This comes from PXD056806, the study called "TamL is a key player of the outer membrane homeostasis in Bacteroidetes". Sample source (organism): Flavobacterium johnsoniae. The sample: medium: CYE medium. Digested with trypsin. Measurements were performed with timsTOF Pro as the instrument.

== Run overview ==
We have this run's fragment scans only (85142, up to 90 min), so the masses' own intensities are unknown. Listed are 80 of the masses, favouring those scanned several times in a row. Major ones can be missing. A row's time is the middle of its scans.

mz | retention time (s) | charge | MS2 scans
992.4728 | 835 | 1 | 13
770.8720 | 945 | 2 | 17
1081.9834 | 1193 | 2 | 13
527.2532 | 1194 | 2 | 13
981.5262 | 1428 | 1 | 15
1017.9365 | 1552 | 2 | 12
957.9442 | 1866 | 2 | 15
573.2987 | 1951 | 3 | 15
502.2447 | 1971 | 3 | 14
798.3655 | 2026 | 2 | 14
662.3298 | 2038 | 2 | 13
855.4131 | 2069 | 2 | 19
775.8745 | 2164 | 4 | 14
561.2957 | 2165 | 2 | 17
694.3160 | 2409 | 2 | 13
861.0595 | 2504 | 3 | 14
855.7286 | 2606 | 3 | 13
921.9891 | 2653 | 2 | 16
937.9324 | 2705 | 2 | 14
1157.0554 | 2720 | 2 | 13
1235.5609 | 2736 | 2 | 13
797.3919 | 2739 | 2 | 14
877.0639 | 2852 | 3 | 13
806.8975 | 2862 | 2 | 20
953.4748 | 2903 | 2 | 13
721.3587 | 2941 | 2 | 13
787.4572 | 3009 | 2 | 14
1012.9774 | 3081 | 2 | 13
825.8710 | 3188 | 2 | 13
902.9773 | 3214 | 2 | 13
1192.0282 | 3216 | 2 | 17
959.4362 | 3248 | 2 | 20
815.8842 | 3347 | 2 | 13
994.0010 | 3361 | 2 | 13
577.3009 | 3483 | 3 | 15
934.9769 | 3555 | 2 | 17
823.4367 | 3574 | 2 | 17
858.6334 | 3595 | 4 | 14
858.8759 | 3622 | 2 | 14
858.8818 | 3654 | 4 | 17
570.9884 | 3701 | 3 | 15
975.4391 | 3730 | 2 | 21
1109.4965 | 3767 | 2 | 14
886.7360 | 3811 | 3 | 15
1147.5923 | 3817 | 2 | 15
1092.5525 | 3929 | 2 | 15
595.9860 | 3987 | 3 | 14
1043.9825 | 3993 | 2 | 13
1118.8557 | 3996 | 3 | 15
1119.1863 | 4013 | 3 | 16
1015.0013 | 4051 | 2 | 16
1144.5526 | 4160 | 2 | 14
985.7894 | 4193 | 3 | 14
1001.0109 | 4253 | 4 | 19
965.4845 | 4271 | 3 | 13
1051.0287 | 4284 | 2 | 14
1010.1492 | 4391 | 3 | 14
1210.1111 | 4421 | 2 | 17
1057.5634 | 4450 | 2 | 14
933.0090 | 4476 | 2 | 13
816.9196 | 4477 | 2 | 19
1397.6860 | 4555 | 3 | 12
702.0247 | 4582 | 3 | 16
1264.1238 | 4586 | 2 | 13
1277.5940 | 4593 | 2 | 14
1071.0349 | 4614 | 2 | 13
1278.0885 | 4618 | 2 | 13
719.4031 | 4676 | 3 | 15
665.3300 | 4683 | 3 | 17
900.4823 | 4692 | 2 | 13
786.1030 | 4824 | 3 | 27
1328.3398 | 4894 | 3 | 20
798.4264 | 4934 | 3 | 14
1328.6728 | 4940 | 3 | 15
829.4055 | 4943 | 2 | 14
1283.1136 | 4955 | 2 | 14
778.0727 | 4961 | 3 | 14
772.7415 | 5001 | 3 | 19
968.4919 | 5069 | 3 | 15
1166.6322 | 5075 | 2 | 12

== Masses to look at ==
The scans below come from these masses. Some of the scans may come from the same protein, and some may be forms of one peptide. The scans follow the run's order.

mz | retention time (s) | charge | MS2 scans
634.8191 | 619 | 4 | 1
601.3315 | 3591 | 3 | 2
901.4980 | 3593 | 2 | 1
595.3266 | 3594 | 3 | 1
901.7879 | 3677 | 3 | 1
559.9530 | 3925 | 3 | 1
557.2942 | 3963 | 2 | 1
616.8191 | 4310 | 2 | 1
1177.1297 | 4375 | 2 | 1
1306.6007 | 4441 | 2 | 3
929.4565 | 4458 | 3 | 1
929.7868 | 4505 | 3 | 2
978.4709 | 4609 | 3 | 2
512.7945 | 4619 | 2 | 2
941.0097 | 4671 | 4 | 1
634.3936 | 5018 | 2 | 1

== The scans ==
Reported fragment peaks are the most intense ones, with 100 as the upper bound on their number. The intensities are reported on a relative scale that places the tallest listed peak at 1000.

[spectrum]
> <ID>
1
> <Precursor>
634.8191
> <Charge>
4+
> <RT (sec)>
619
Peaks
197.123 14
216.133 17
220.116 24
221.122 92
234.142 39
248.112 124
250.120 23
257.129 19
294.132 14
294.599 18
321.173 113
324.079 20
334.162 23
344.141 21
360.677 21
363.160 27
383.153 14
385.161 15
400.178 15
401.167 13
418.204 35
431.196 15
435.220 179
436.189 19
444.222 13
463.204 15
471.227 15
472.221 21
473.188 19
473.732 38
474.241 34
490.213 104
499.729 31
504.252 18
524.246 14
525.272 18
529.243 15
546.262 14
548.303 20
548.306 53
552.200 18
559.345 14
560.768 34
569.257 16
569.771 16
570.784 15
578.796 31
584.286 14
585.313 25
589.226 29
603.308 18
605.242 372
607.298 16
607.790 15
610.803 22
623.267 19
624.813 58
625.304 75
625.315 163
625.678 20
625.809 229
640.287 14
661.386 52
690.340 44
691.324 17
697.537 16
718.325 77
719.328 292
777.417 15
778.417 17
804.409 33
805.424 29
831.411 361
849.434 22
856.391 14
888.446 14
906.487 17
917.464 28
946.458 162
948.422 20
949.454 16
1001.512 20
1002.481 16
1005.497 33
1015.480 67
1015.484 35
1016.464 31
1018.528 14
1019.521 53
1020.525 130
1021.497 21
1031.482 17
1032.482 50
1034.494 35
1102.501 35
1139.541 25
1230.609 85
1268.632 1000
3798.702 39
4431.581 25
Identified fragments: y2 234.142; y3 321.173; y8 849.434; y13 2+ 690.340; y2-H2O 216.133; y6-NH3 603.308; b10-NH3 1139.541
First choice: WGITEAQWLAYQPAAQTNGKSSK with an M+1 precursor (prob. 30%)
Source protein: SusC/RagA family protein (BKM63_16160, A0A1J7C403), if the peptide is right

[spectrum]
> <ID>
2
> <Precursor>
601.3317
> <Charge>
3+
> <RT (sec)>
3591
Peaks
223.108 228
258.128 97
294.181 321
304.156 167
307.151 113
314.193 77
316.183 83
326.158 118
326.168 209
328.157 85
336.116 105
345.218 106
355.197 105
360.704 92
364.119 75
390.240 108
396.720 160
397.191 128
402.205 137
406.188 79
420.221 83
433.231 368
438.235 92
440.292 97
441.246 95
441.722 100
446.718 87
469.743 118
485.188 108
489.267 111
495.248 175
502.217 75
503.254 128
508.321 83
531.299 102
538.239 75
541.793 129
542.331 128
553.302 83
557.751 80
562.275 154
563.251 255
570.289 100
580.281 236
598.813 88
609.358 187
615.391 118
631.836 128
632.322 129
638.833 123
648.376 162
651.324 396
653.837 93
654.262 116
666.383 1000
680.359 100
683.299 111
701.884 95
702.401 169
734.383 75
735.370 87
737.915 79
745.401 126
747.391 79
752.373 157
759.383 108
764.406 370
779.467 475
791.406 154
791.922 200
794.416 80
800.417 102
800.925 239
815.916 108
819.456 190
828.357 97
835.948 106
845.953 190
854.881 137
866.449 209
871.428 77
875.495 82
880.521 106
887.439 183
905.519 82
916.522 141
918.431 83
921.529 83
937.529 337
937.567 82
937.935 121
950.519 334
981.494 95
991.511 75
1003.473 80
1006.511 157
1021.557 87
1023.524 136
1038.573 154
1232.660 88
Identified fragments: y2 294.181; y4 508.321; y5 609.358; y6 666.383; y7 779.467; y7 2+ 390.240; y8 880.521; y9 937.529; y10 1038.573; y13 2+ 701.884; y14 2+ 745.401; b6 651.324; b6 2+ 326.168; b7 764.406; b8 2+ 433.231; b10 1023.524; y6-H2O 648.376; y10-NH3 1021.557; y15-H2O 2+ 800.417; y15-NH3 2+ 800.925; y16-H2O 2+ 835.948; b7-NH3 747.391; b10-NH3 1006.511; b10-H2O 2+ 503.254; b13-H2O 2+ 638.833
First choice: IAQSHNITGTIGTTIFK (prob. 99%)
Source protein: SusC-like TonB-dependent receptor (Fjoh_2431, A5FH56)

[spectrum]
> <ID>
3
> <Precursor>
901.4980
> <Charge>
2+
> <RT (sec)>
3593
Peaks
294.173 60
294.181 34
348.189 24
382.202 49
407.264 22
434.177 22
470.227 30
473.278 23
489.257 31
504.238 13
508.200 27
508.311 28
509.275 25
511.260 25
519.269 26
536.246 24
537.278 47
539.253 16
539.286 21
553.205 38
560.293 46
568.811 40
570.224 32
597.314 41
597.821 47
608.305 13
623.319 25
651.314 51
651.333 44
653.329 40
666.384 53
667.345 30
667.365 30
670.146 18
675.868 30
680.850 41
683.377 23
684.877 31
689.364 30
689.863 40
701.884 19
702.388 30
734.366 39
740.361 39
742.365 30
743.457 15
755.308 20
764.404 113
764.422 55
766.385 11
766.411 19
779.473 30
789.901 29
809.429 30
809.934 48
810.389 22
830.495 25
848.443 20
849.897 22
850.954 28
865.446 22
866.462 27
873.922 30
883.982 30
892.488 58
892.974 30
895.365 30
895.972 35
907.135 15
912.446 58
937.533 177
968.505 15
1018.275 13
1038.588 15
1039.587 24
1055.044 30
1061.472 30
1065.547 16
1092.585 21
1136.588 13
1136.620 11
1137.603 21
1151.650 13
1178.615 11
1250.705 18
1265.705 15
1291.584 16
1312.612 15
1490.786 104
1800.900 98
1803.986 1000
The same neutral mass as scan 2, at another charge and at about the same time. The peaks in common include scan 2's b7, y2, y4, y6, y7, y9, y10 and y13 2+.
Identified fragments: y2 294.181; y3 407.264; y4 508.311; y6 666.384; y7 779.473; y9 937.533; y10 1038.588; y11 1151.650; y12 1265.705; y13 2+ 701.884; y15 2+ 809.429; b5 537.278; b6 651.314; b7 764.404; b8 865.446; b11 1136.620; b11 2+ 568.811; b12 2+ 597.314; b4-H2O 382.202; b5-H2O 519.269; b11-NH3 2+ 560.293; b14-H2O 2+ 689.364; b14-NH3 2+ 689.863; b15-H2O 1490.786; precursor-H2O 2+ 892.488; precursor-NH3 2+ 892.974; b12 2+ M+1 597.821; y13 2+ M+1 702.388; y15 2+ M+1 809.934
First choice: IAQSHNITGTIGTTIFK (prob. 99%)
Source protein: SusC-like TonB-dependent receptor (Fjoh_2431, A5FH56)

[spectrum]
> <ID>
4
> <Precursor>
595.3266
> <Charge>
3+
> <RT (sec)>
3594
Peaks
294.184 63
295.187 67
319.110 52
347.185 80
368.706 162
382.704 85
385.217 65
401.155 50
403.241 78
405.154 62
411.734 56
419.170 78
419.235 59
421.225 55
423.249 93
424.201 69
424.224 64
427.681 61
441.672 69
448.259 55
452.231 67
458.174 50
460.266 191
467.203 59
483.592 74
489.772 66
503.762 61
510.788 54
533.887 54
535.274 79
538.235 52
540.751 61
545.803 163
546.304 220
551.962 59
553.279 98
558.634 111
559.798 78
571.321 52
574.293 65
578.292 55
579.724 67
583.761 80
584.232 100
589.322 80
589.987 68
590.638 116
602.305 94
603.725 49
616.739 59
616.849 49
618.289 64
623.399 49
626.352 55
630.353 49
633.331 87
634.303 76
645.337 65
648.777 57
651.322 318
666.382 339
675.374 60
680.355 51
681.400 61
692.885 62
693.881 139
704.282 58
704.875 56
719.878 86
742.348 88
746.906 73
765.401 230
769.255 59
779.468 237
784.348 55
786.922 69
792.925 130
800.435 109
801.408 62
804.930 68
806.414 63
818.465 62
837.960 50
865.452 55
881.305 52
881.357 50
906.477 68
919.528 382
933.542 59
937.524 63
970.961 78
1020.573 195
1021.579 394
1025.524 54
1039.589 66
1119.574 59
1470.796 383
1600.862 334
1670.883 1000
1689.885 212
Against scan 2, this peptide measures about 18.02 Da lighter. Recurring here: that scan's b6, y2, y6 and y7. Moved by the same mass, divided by the ion's charge: that scan's y9 to 919.528, y10 to 1020.573, y13 2+ to 692.885.
Identified fragments: y2 294.184; y6 666.382; y7 779.468; y9 919.528; y9 2+ 460.266; y10 1020.573; y10 2+ 510.788; y13 2+ 692.885; y15 2+ 800.435; y16 1670.883; b6 651.322; b7 2+ 382.704; b8 865.452; b11 2+ 559.798; y8-NH3 2+ 423.249; b6-NH3 634.303; b8-H2O 2+ 424.224; b14-H2O 2+ 680.355; precursor-H2O 3+ 589.322; int(QSHN) 467.203
First choice: IAQSHNITGT[Dehydrated]IGTTIFK (prob. 85%)
Source protein: SusC-like TonB-dependent receptor (Fjoh_2431, A5FH56)

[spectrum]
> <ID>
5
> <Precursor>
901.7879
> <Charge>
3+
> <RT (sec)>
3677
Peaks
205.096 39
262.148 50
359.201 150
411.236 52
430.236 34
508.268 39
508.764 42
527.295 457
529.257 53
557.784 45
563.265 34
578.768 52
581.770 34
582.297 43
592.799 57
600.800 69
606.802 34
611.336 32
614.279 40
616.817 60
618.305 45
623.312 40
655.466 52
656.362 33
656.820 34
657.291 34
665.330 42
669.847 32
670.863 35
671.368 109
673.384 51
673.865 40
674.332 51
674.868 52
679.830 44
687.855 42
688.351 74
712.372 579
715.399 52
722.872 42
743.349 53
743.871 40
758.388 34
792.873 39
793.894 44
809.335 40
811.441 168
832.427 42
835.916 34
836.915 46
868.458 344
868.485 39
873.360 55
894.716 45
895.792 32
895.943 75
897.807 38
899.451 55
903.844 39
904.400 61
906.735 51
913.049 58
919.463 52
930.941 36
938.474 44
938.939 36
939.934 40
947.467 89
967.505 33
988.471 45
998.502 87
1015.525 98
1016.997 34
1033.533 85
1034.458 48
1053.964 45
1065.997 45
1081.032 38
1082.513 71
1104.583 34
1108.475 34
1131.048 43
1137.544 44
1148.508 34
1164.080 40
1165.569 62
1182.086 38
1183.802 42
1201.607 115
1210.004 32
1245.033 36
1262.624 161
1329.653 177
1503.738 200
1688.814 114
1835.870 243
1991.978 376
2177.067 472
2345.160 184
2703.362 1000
Identified fragments: y2 262.148; y3 359.201; y4 430.236; y5 527.295; y7 712.372; y8 811.441; y9 868.458; y10 1015.525; y10 2+ 508.268; y13 2+ 600.800; y14 1329.653; y14 2+ 665.330; y21 2+ 1016.997; y23 2+ 1131.048; b6 671.368; b8 899.451; b10 2+ 529.257; b11 2+ 557.784; b13 2+ 687.855; b14 1503.738; b17 1688.814; b18 1835.870; b20 1991.978; b22 2177.067; b23 2+ 1137.544; b24 2345.160; y10-NH3 998.502; y14-NH3 2+ 656.820; b9-H2O 938.474; b14-NH3 2+ 743.871; b17-H2O 2+ 835.916; b24-H2O 2+ 1164.080; precursor-H2O 3+ 895.792; int(GF) 205.096
First choice: NKVTEVNNGTGFIEGGAFGVGQPAPSR (prob. 99%)
Source protein: SusC-like TonB-dependent receptor (Fjoh_2431, A5FH56)

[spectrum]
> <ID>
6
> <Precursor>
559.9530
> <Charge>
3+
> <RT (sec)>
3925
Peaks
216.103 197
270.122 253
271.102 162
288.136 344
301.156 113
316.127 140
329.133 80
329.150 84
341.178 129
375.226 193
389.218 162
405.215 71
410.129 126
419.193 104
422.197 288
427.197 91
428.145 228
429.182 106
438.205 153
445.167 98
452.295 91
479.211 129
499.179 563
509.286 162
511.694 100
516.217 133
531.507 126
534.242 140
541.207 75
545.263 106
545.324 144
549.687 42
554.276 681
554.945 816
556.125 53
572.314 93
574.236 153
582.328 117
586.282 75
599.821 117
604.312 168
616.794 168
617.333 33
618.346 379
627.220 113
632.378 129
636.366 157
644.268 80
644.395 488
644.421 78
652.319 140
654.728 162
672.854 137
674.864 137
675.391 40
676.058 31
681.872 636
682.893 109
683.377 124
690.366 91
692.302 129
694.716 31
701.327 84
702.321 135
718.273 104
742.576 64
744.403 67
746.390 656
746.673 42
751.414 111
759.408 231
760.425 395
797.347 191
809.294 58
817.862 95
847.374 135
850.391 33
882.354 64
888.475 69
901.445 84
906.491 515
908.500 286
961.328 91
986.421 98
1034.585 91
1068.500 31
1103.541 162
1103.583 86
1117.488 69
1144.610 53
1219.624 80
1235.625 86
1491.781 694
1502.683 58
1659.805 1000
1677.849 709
Identified fragments: y3 375.226; y5 545.324; y6 644.395; y8 906.491; y9 1034.585; y12 2+ 681.872; y13 1491.781; y13 2+ 746.390; b2 316.127; b3 445.167; b4 516.217; b5 644.268; b11 2+ 652.319; y8-H2O 888.475; y9-NH3 2+ 509.286; y12-H2O 2+ 672.854; b12-NH3 2+ 701.327; a2 288.136; precursor-NH3 3+ 554.276; precursor 1677.849; int(FDVG) 419.193
First choice: WEEAQKFDVGLDLK (prob. 99%)
Source protein: SusC-like TonB-dependent receptor (Fjoh_2431, A5FH56)

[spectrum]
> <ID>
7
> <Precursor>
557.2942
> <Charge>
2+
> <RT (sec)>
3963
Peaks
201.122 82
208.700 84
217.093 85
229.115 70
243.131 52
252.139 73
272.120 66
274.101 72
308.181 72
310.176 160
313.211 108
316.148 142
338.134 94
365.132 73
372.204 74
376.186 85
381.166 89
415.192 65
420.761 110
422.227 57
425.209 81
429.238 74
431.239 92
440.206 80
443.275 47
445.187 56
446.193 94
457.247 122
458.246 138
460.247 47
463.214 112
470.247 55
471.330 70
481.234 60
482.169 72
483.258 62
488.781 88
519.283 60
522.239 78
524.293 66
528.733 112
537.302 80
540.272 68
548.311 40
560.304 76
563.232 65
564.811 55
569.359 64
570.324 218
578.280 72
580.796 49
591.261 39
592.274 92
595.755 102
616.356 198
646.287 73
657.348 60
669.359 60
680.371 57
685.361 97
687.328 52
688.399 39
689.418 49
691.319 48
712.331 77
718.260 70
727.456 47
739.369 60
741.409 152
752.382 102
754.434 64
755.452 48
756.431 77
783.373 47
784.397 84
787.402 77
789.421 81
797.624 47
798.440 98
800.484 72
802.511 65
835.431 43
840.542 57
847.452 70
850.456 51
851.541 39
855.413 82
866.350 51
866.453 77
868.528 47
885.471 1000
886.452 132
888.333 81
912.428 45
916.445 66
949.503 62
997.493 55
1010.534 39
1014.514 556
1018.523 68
Identified fragments: y2 310.176; y3 457.247; y4 570.324; y5 685.361; y6 798.440; y7 885.471; y8 1014.514; b2 229.115; b3 316.148; b4 429.238; b6 657.348; y8-NH3 997.493; a2 201.122; int(DLF) 376.186
First choice: VESLDLFYK (prob. 99%)
Source protein: Uncharacterized protein (Fjoh_0344, A5FN39)

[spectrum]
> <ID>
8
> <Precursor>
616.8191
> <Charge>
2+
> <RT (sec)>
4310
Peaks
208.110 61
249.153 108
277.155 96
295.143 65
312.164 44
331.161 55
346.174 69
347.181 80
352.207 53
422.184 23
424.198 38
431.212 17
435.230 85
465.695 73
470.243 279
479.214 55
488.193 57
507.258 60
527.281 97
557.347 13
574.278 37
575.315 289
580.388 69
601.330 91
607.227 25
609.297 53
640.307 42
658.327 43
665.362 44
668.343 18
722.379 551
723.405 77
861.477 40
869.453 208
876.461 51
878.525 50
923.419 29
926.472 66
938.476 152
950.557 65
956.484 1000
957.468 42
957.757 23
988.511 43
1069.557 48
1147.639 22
Identified fragments: y6 575.315; y7 722.379; y8 869.453; y8 2+ 435.230; y9 956.484; b2 277.155; b5 658.327; y3-NH3 331.161; y9-H2O 938.476; b3-H2O 346.174; b5-H2O 640.307; int(FF) 295.143
First choice: YLSFFGGISNK (prob. 99%)
Source protein: Uncharacterized protein (Fjoh_0344, A5FN39)

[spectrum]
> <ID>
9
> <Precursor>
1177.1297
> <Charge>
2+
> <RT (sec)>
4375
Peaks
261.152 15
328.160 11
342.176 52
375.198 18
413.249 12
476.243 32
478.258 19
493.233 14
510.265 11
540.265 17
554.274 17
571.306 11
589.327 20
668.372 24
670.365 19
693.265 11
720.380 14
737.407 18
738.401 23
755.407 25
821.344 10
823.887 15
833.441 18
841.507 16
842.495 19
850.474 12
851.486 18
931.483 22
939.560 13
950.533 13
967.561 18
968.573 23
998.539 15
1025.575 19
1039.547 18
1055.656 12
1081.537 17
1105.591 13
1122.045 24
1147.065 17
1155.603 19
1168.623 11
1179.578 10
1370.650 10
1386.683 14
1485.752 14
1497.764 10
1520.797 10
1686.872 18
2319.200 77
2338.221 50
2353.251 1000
Identified fragments: y2 261.152; y3 375.198; y4 476.243; y5 589.327; y8 931.483; y13 1386.683; y14 1485.752; b3 342.176; b6 668.372; b7 755.407; b9 967.561; b7-H2O 737.407; b8-H2O 850.474; b9-NH3 950.533; b15-NH3 1520.797; a9 939.560; precursor-NH3 2+ 1168.623; precursor 2353.251
First choice: VQNVNLSIVGNGLNDNIITNNK (prob. 90%)
Source protein: Uncharacterized protein (Fjoh_0344, A5FN39)

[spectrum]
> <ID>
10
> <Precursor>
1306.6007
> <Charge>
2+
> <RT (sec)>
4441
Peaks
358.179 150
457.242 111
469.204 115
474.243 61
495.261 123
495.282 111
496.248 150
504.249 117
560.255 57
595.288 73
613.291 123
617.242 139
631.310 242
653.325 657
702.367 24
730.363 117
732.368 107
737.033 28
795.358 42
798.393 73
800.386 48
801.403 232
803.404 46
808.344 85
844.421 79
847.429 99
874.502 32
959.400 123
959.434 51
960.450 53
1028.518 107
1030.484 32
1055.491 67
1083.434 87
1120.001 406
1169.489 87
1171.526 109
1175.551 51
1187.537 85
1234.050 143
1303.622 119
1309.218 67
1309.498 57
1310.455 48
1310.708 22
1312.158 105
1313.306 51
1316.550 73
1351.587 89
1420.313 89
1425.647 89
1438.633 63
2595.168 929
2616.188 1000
Identified fragments: y4 495.261; y6 653.325; y7 800.386; y9 1028.518; y10 1175.551; y12 1425.647; y19 2+ 1055.491; b7 631.310; b8 730.363; b9 844.421; b10 959.434; b12 1187.537; b7-H2O 613.291
First choice: SSVTQGAVNDNNYSFDLFGTYNAK (prob. 90%)
Source protein: SusC-like TonB-dependent receptor (Fjoh_2431, A5FH56)

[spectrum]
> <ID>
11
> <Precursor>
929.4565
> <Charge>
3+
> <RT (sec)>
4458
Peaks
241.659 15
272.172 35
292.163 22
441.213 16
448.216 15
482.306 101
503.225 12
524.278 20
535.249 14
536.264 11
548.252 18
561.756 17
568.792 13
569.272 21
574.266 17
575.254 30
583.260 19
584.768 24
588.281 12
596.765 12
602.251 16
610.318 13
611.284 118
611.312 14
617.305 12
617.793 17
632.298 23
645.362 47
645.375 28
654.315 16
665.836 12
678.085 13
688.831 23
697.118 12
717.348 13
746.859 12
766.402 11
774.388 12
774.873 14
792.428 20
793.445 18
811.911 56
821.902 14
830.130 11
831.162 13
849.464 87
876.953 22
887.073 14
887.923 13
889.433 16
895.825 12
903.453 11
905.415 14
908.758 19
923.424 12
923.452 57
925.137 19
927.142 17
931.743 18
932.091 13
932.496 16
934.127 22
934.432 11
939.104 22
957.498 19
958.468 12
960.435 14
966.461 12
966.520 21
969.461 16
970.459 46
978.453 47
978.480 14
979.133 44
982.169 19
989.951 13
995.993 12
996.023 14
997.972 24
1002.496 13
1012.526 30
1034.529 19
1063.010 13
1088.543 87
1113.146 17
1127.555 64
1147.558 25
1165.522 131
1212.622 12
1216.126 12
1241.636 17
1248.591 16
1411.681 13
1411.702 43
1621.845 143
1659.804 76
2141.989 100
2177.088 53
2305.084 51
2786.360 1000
Identified fragments: y2 272.172; y4 482.306; y4 2+ 241.659; y5 645.375; y6 792.428; y7 849.464; y8 1012.526; y9 1127.555; y13 1411.702; y15 1621.845; y22 2+ 1088.543; b2 292.163; b5 611.284; b9 923.424; b12 1165.522; b12 2+ 583.260; b18 1659.804; b19 2+ 887.923; b20 2+ 969.461; b21 2+ 997.972; b22 2141.989; b23 2305.084; y20-H2O 2+ 1002.496; b9-H2O 905.415; b12-H2O 2+ 574.266; b18-NH3 2+ 821.902; b20-H2O 2+ 960.435; precursor-H2O 3+ 923.452; precursor 2786.360; int(KGFD) 448.216
First choice: YKGFDPGASNGAPIGGGIDYGFYPIPR (prob. 90%)
Source protein: SusC-like TonB-dependent receptor (Fjoh_2431, A5FH56)

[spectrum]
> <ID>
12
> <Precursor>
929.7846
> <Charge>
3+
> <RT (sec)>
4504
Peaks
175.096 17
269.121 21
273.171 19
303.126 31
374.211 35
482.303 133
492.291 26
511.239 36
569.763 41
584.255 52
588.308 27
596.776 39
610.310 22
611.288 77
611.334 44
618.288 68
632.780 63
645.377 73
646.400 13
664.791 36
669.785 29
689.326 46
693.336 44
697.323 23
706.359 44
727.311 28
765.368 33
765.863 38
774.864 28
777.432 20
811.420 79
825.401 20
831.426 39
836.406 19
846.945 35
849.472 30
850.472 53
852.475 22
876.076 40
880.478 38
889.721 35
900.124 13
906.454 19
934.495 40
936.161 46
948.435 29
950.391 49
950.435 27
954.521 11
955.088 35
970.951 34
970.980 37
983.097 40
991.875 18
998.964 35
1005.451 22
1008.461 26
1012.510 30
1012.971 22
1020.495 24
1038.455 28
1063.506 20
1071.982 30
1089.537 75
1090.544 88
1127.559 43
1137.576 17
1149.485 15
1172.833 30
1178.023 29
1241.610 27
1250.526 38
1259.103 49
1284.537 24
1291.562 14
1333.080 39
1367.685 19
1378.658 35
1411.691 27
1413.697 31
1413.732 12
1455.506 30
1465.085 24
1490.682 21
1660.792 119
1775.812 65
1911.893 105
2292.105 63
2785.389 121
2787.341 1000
Compared with scan 11, this peptide measures about 0.98 Da heavier. Shared peaks include scan 11's b5, y4, y5, y7, y8, y9 and y13. Moved by the same mass: scan 11's b18 to 1660.792.
Identified fragments: y4 482.303; y5 645.377; y7 849.472; y8 1012.510; y9 1127.559; y13 1411.691; y13 2+ 706.359; y15 2+ 811.420; y16 2+ 846.945; y23 2292.105; b3 2+ 175.096; b5 611.288; b7 765.368; b8 836.406; b10 1038.455; b16 1490.682; b18 1660.792; b19 1775.812; b22 2+ 1071.982; b12-NH3 1149.485; precursor 2787.341; int(YPI) 374.211
First choice: YKGFDPGASN[Deamidated]GAPIGGGIDYGFYPIPR (prob. 95%)
Source protein: SusC-like TonB-dependent receptor (Fjoh_2431, A5FH56)

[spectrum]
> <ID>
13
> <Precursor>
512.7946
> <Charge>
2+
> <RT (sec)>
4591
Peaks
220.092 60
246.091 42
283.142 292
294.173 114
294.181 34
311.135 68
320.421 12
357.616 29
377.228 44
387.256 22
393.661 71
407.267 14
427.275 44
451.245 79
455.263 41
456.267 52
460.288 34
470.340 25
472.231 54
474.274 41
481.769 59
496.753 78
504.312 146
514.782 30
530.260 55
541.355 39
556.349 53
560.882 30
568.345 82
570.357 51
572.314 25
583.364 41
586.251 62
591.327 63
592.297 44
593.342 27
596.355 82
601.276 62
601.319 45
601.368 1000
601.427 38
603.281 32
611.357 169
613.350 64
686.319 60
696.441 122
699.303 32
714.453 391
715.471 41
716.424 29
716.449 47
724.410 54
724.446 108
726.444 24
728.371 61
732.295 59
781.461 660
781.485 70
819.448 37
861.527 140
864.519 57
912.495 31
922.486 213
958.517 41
Identified fragments: y3 407.267; y4 504.312; y5 601.368; y6 714.453; y7 861.527; b2 311.135; a2 283.142; int(FLPP) 455.263
First choice: YFLPPFIK (prob. 99%)
Source protein: Uncharacterized protein (Fjoh_0344, A5FN39)

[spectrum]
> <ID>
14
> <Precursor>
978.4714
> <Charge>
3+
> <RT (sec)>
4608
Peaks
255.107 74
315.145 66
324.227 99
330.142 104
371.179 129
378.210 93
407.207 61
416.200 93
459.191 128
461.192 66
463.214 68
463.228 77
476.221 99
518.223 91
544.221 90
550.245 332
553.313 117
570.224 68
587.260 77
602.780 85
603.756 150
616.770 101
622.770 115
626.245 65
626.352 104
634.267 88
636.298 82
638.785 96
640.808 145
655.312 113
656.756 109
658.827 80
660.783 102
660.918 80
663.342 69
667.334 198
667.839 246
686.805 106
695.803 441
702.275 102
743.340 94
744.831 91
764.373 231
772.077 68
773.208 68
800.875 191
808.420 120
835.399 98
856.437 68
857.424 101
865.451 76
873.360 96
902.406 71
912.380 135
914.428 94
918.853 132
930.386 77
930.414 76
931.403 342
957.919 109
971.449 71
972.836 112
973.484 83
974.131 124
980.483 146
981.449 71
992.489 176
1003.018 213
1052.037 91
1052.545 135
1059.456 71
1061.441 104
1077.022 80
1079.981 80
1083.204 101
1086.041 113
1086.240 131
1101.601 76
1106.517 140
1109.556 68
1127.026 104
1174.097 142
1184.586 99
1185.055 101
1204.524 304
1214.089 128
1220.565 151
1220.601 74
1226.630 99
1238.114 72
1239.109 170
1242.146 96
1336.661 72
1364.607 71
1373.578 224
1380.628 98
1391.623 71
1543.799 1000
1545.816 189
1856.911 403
Identified fragments: y5 463.214; y6 550.245; y7 663.342; y8 764.373; y10 992.489; y11 1106.517; y12 1220.565; y13 2+ 667.334; y15 1543.799; y18 1856.911; y20 2+ 1052.037; y22 2+ 1174.097; y23 2+ 1238.114; b4 459.191; b5 587.260; b6 702.275; b8 930.386; y13-NH3 2+ 658.827; y17-NH3 2+ 856.437; b3-H2O 255.107; b5-NH3 570.224; b8-H2O 912.380; b9-H2O 1059.456; b12-NH3 1373.578; int(PII) 324.227; y13 2+ M+1 667.839; y20 2+ M+1 1052.545
First choice: GTNWQDEVFQNAPIINNDLTISGGSDK (prob. 99%)
Source protein: SusC-like TonB-dependent receptor (Fjoh_2431, A5FH56)

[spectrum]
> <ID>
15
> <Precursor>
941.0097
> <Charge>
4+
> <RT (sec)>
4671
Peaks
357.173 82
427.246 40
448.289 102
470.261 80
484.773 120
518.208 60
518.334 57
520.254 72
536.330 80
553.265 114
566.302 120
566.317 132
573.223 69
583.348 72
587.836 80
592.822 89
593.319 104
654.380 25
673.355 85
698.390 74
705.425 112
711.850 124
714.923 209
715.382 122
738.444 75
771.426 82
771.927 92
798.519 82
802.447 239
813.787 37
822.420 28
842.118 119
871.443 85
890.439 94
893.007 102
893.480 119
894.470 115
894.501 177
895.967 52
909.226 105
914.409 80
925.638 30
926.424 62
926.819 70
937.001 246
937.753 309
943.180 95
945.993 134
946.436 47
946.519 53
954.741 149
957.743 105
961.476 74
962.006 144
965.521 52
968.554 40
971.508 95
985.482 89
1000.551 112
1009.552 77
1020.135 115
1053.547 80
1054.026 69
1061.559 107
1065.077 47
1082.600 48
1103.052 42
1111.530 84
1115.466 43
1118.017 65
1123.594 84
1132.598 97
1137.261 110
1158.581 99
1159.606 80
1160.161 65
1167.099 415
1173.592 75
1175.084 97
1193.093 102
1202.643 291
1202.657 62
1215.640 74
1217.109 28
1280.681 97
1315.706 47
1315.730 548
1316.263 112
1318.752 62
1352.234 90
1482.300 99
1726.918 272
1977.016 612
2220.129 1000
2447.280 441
Identified fragments: y10 1061.559; y11 2+ 587.836; y15 2+ 771.426; y17 1726.918; y19 1977.016; y22 2+ 1167.099; y25 2+ 1315.706; b7 738.444; b9 968.554; b9 2+ 484.773; b10 2+ 566.302; b11 1202.643; b12 1315.730; b13 2+ 714.923; b16 2+ 893.007; b19 2+ 1053.547; b20 2220.129; y18-NH3 2+ 937.001; b11-H2O 2+ 592.822; b11-NH3 2+ 593.319; b22-H2O 2+ 1158.581; int(LLNE) 470.261; y15 2+ M+1 771.927
First choice: KLPTLNATEYALLLNESYANGGRPLPYPNVSSLGK (prob. 90%)
Source protein: SusC-like TonB-dependent receptor (Fjoh_2431, A5FH56)

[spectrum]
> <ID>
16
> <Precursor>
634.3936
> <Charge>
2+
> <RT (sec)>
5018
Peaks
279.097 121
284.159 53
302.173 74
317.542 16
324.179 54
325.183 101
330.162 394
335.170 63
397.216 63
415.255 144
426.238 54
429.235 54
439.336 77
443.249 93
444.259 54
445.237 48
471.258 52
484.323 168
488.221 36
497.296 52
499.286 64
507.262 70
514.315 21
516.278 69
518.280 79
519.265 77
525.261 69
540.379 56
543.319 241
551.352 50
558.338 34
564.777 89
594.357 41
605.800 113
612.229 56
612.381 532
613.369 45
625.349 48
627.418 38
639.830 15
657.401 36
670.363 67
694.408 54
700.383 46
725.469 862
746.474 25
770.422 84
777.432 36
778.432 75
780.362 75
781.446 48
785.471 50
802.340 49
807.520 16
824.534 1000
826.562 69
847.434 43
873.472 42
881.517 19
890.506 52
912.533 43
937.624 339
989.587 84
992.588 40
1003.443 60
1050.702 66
Identified fragments: y4 484.323; y5 612.381; y6 725.469; y7 824.534; y8 937.624; y9 1050.702; b3 330.162; b4 443.249; a3 302.173; a4 415.255
First choice: TDLIVIQPLVR with an M+1 precursor (prob. 90%)
Source protein: Uncharacterized protein (Fjoh_3442, A5FEB7)

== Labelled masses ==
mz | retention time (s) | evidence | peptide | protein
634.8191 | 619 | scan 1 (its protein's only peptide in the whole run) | WGITEAQWLAYQPAAQTNGKSSK with an M+1 precursor (only a guess) | SusC/RagA family protein (A0A1J7C403), if the peptide is right (rests on one peptide)
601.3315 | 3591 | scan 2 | IAQSHNITGTIGTTIFK | SusC-like TonB-dependent receptor (A5FH56)
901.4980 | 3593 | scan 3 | IAQSHNITGTIGTTIFK | SusC-like TonB-dependent receptor (A5FH56)
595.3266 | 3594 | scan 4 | IAQSHNITGT[Dehydrated]IGTTIFK | SusC-like TonB-dependent receptor (A5FH56)
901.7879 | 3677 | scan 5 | NKVTEVNNGTGFIEGGAFGVGQPAPSR | SusC-like TonB-dependent receptor (A5FH56)
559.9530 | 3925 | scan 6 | WEEAQKFDVGLDLK | SusC-like TonB-dependent receptor (A5FH56)
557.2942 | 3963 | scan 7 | VESLDLFYK | Uncharacterized protein (A5FN39)
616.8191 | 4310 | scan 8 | YLSFFGGISNK | Uncharacterized protein (A5FN39)
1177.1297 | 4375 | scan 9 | VQNVNLSIVGNGLNDNIITNNK | Uncharacterized protein (A5FN39)
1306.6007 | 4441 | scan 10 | SSVTQGAVNDNNYSFDLFGTYNAK | SusC-like TonB-dependent receptor (A5FH56)
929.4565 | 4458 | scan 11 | YKGFDPGASNGAPIGGGIDYGFYPIPR | SusC-like TonB-dependent receptor (A5FH56)
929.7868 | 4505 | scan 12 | YKGFDPGASN[Deamidated]GAPIGGGIDYGFYPIPR | SusC-like TonB-dependent receptor (A5FH56)
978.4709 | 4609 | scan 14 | GTNWQDEVFQNAPIINNDLTISGGSDK | SusC-like TonB-dependent receptor (A5FH56)
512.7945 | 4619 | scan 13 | YFLPPFIK | Uncharacterized protein (A5FN39)
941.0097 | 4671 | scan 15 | KLPTLNATEYALLLNESYANGGRPLPYPNVSSLGK | SusC-like TonB-dependent receptor (A5FH56)
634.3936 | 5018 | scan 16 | TDLIVIQPLVR with an M+1 precursor | Uncharacterized protein (A5FEB7)

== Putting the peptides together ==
- Scans 2, 3, 4, 5, 6, 10, 11, 12, 14 and 15: 7 peptides of SusC-like TonB-dependent receptor (Fjoh_2431, A5FH56). These scans cover residues 245-306, 470-510, 667-680, 760-786 and 975-1001 of its 1011 residues.
- Scans 7, 8, 9 and 13: 4 peptides of Uncharacterized protein (Fjoh_0344, A5FN39). These scans cover residues 55-65, 130-137, 225-246 and 254-262 of its 370 residues.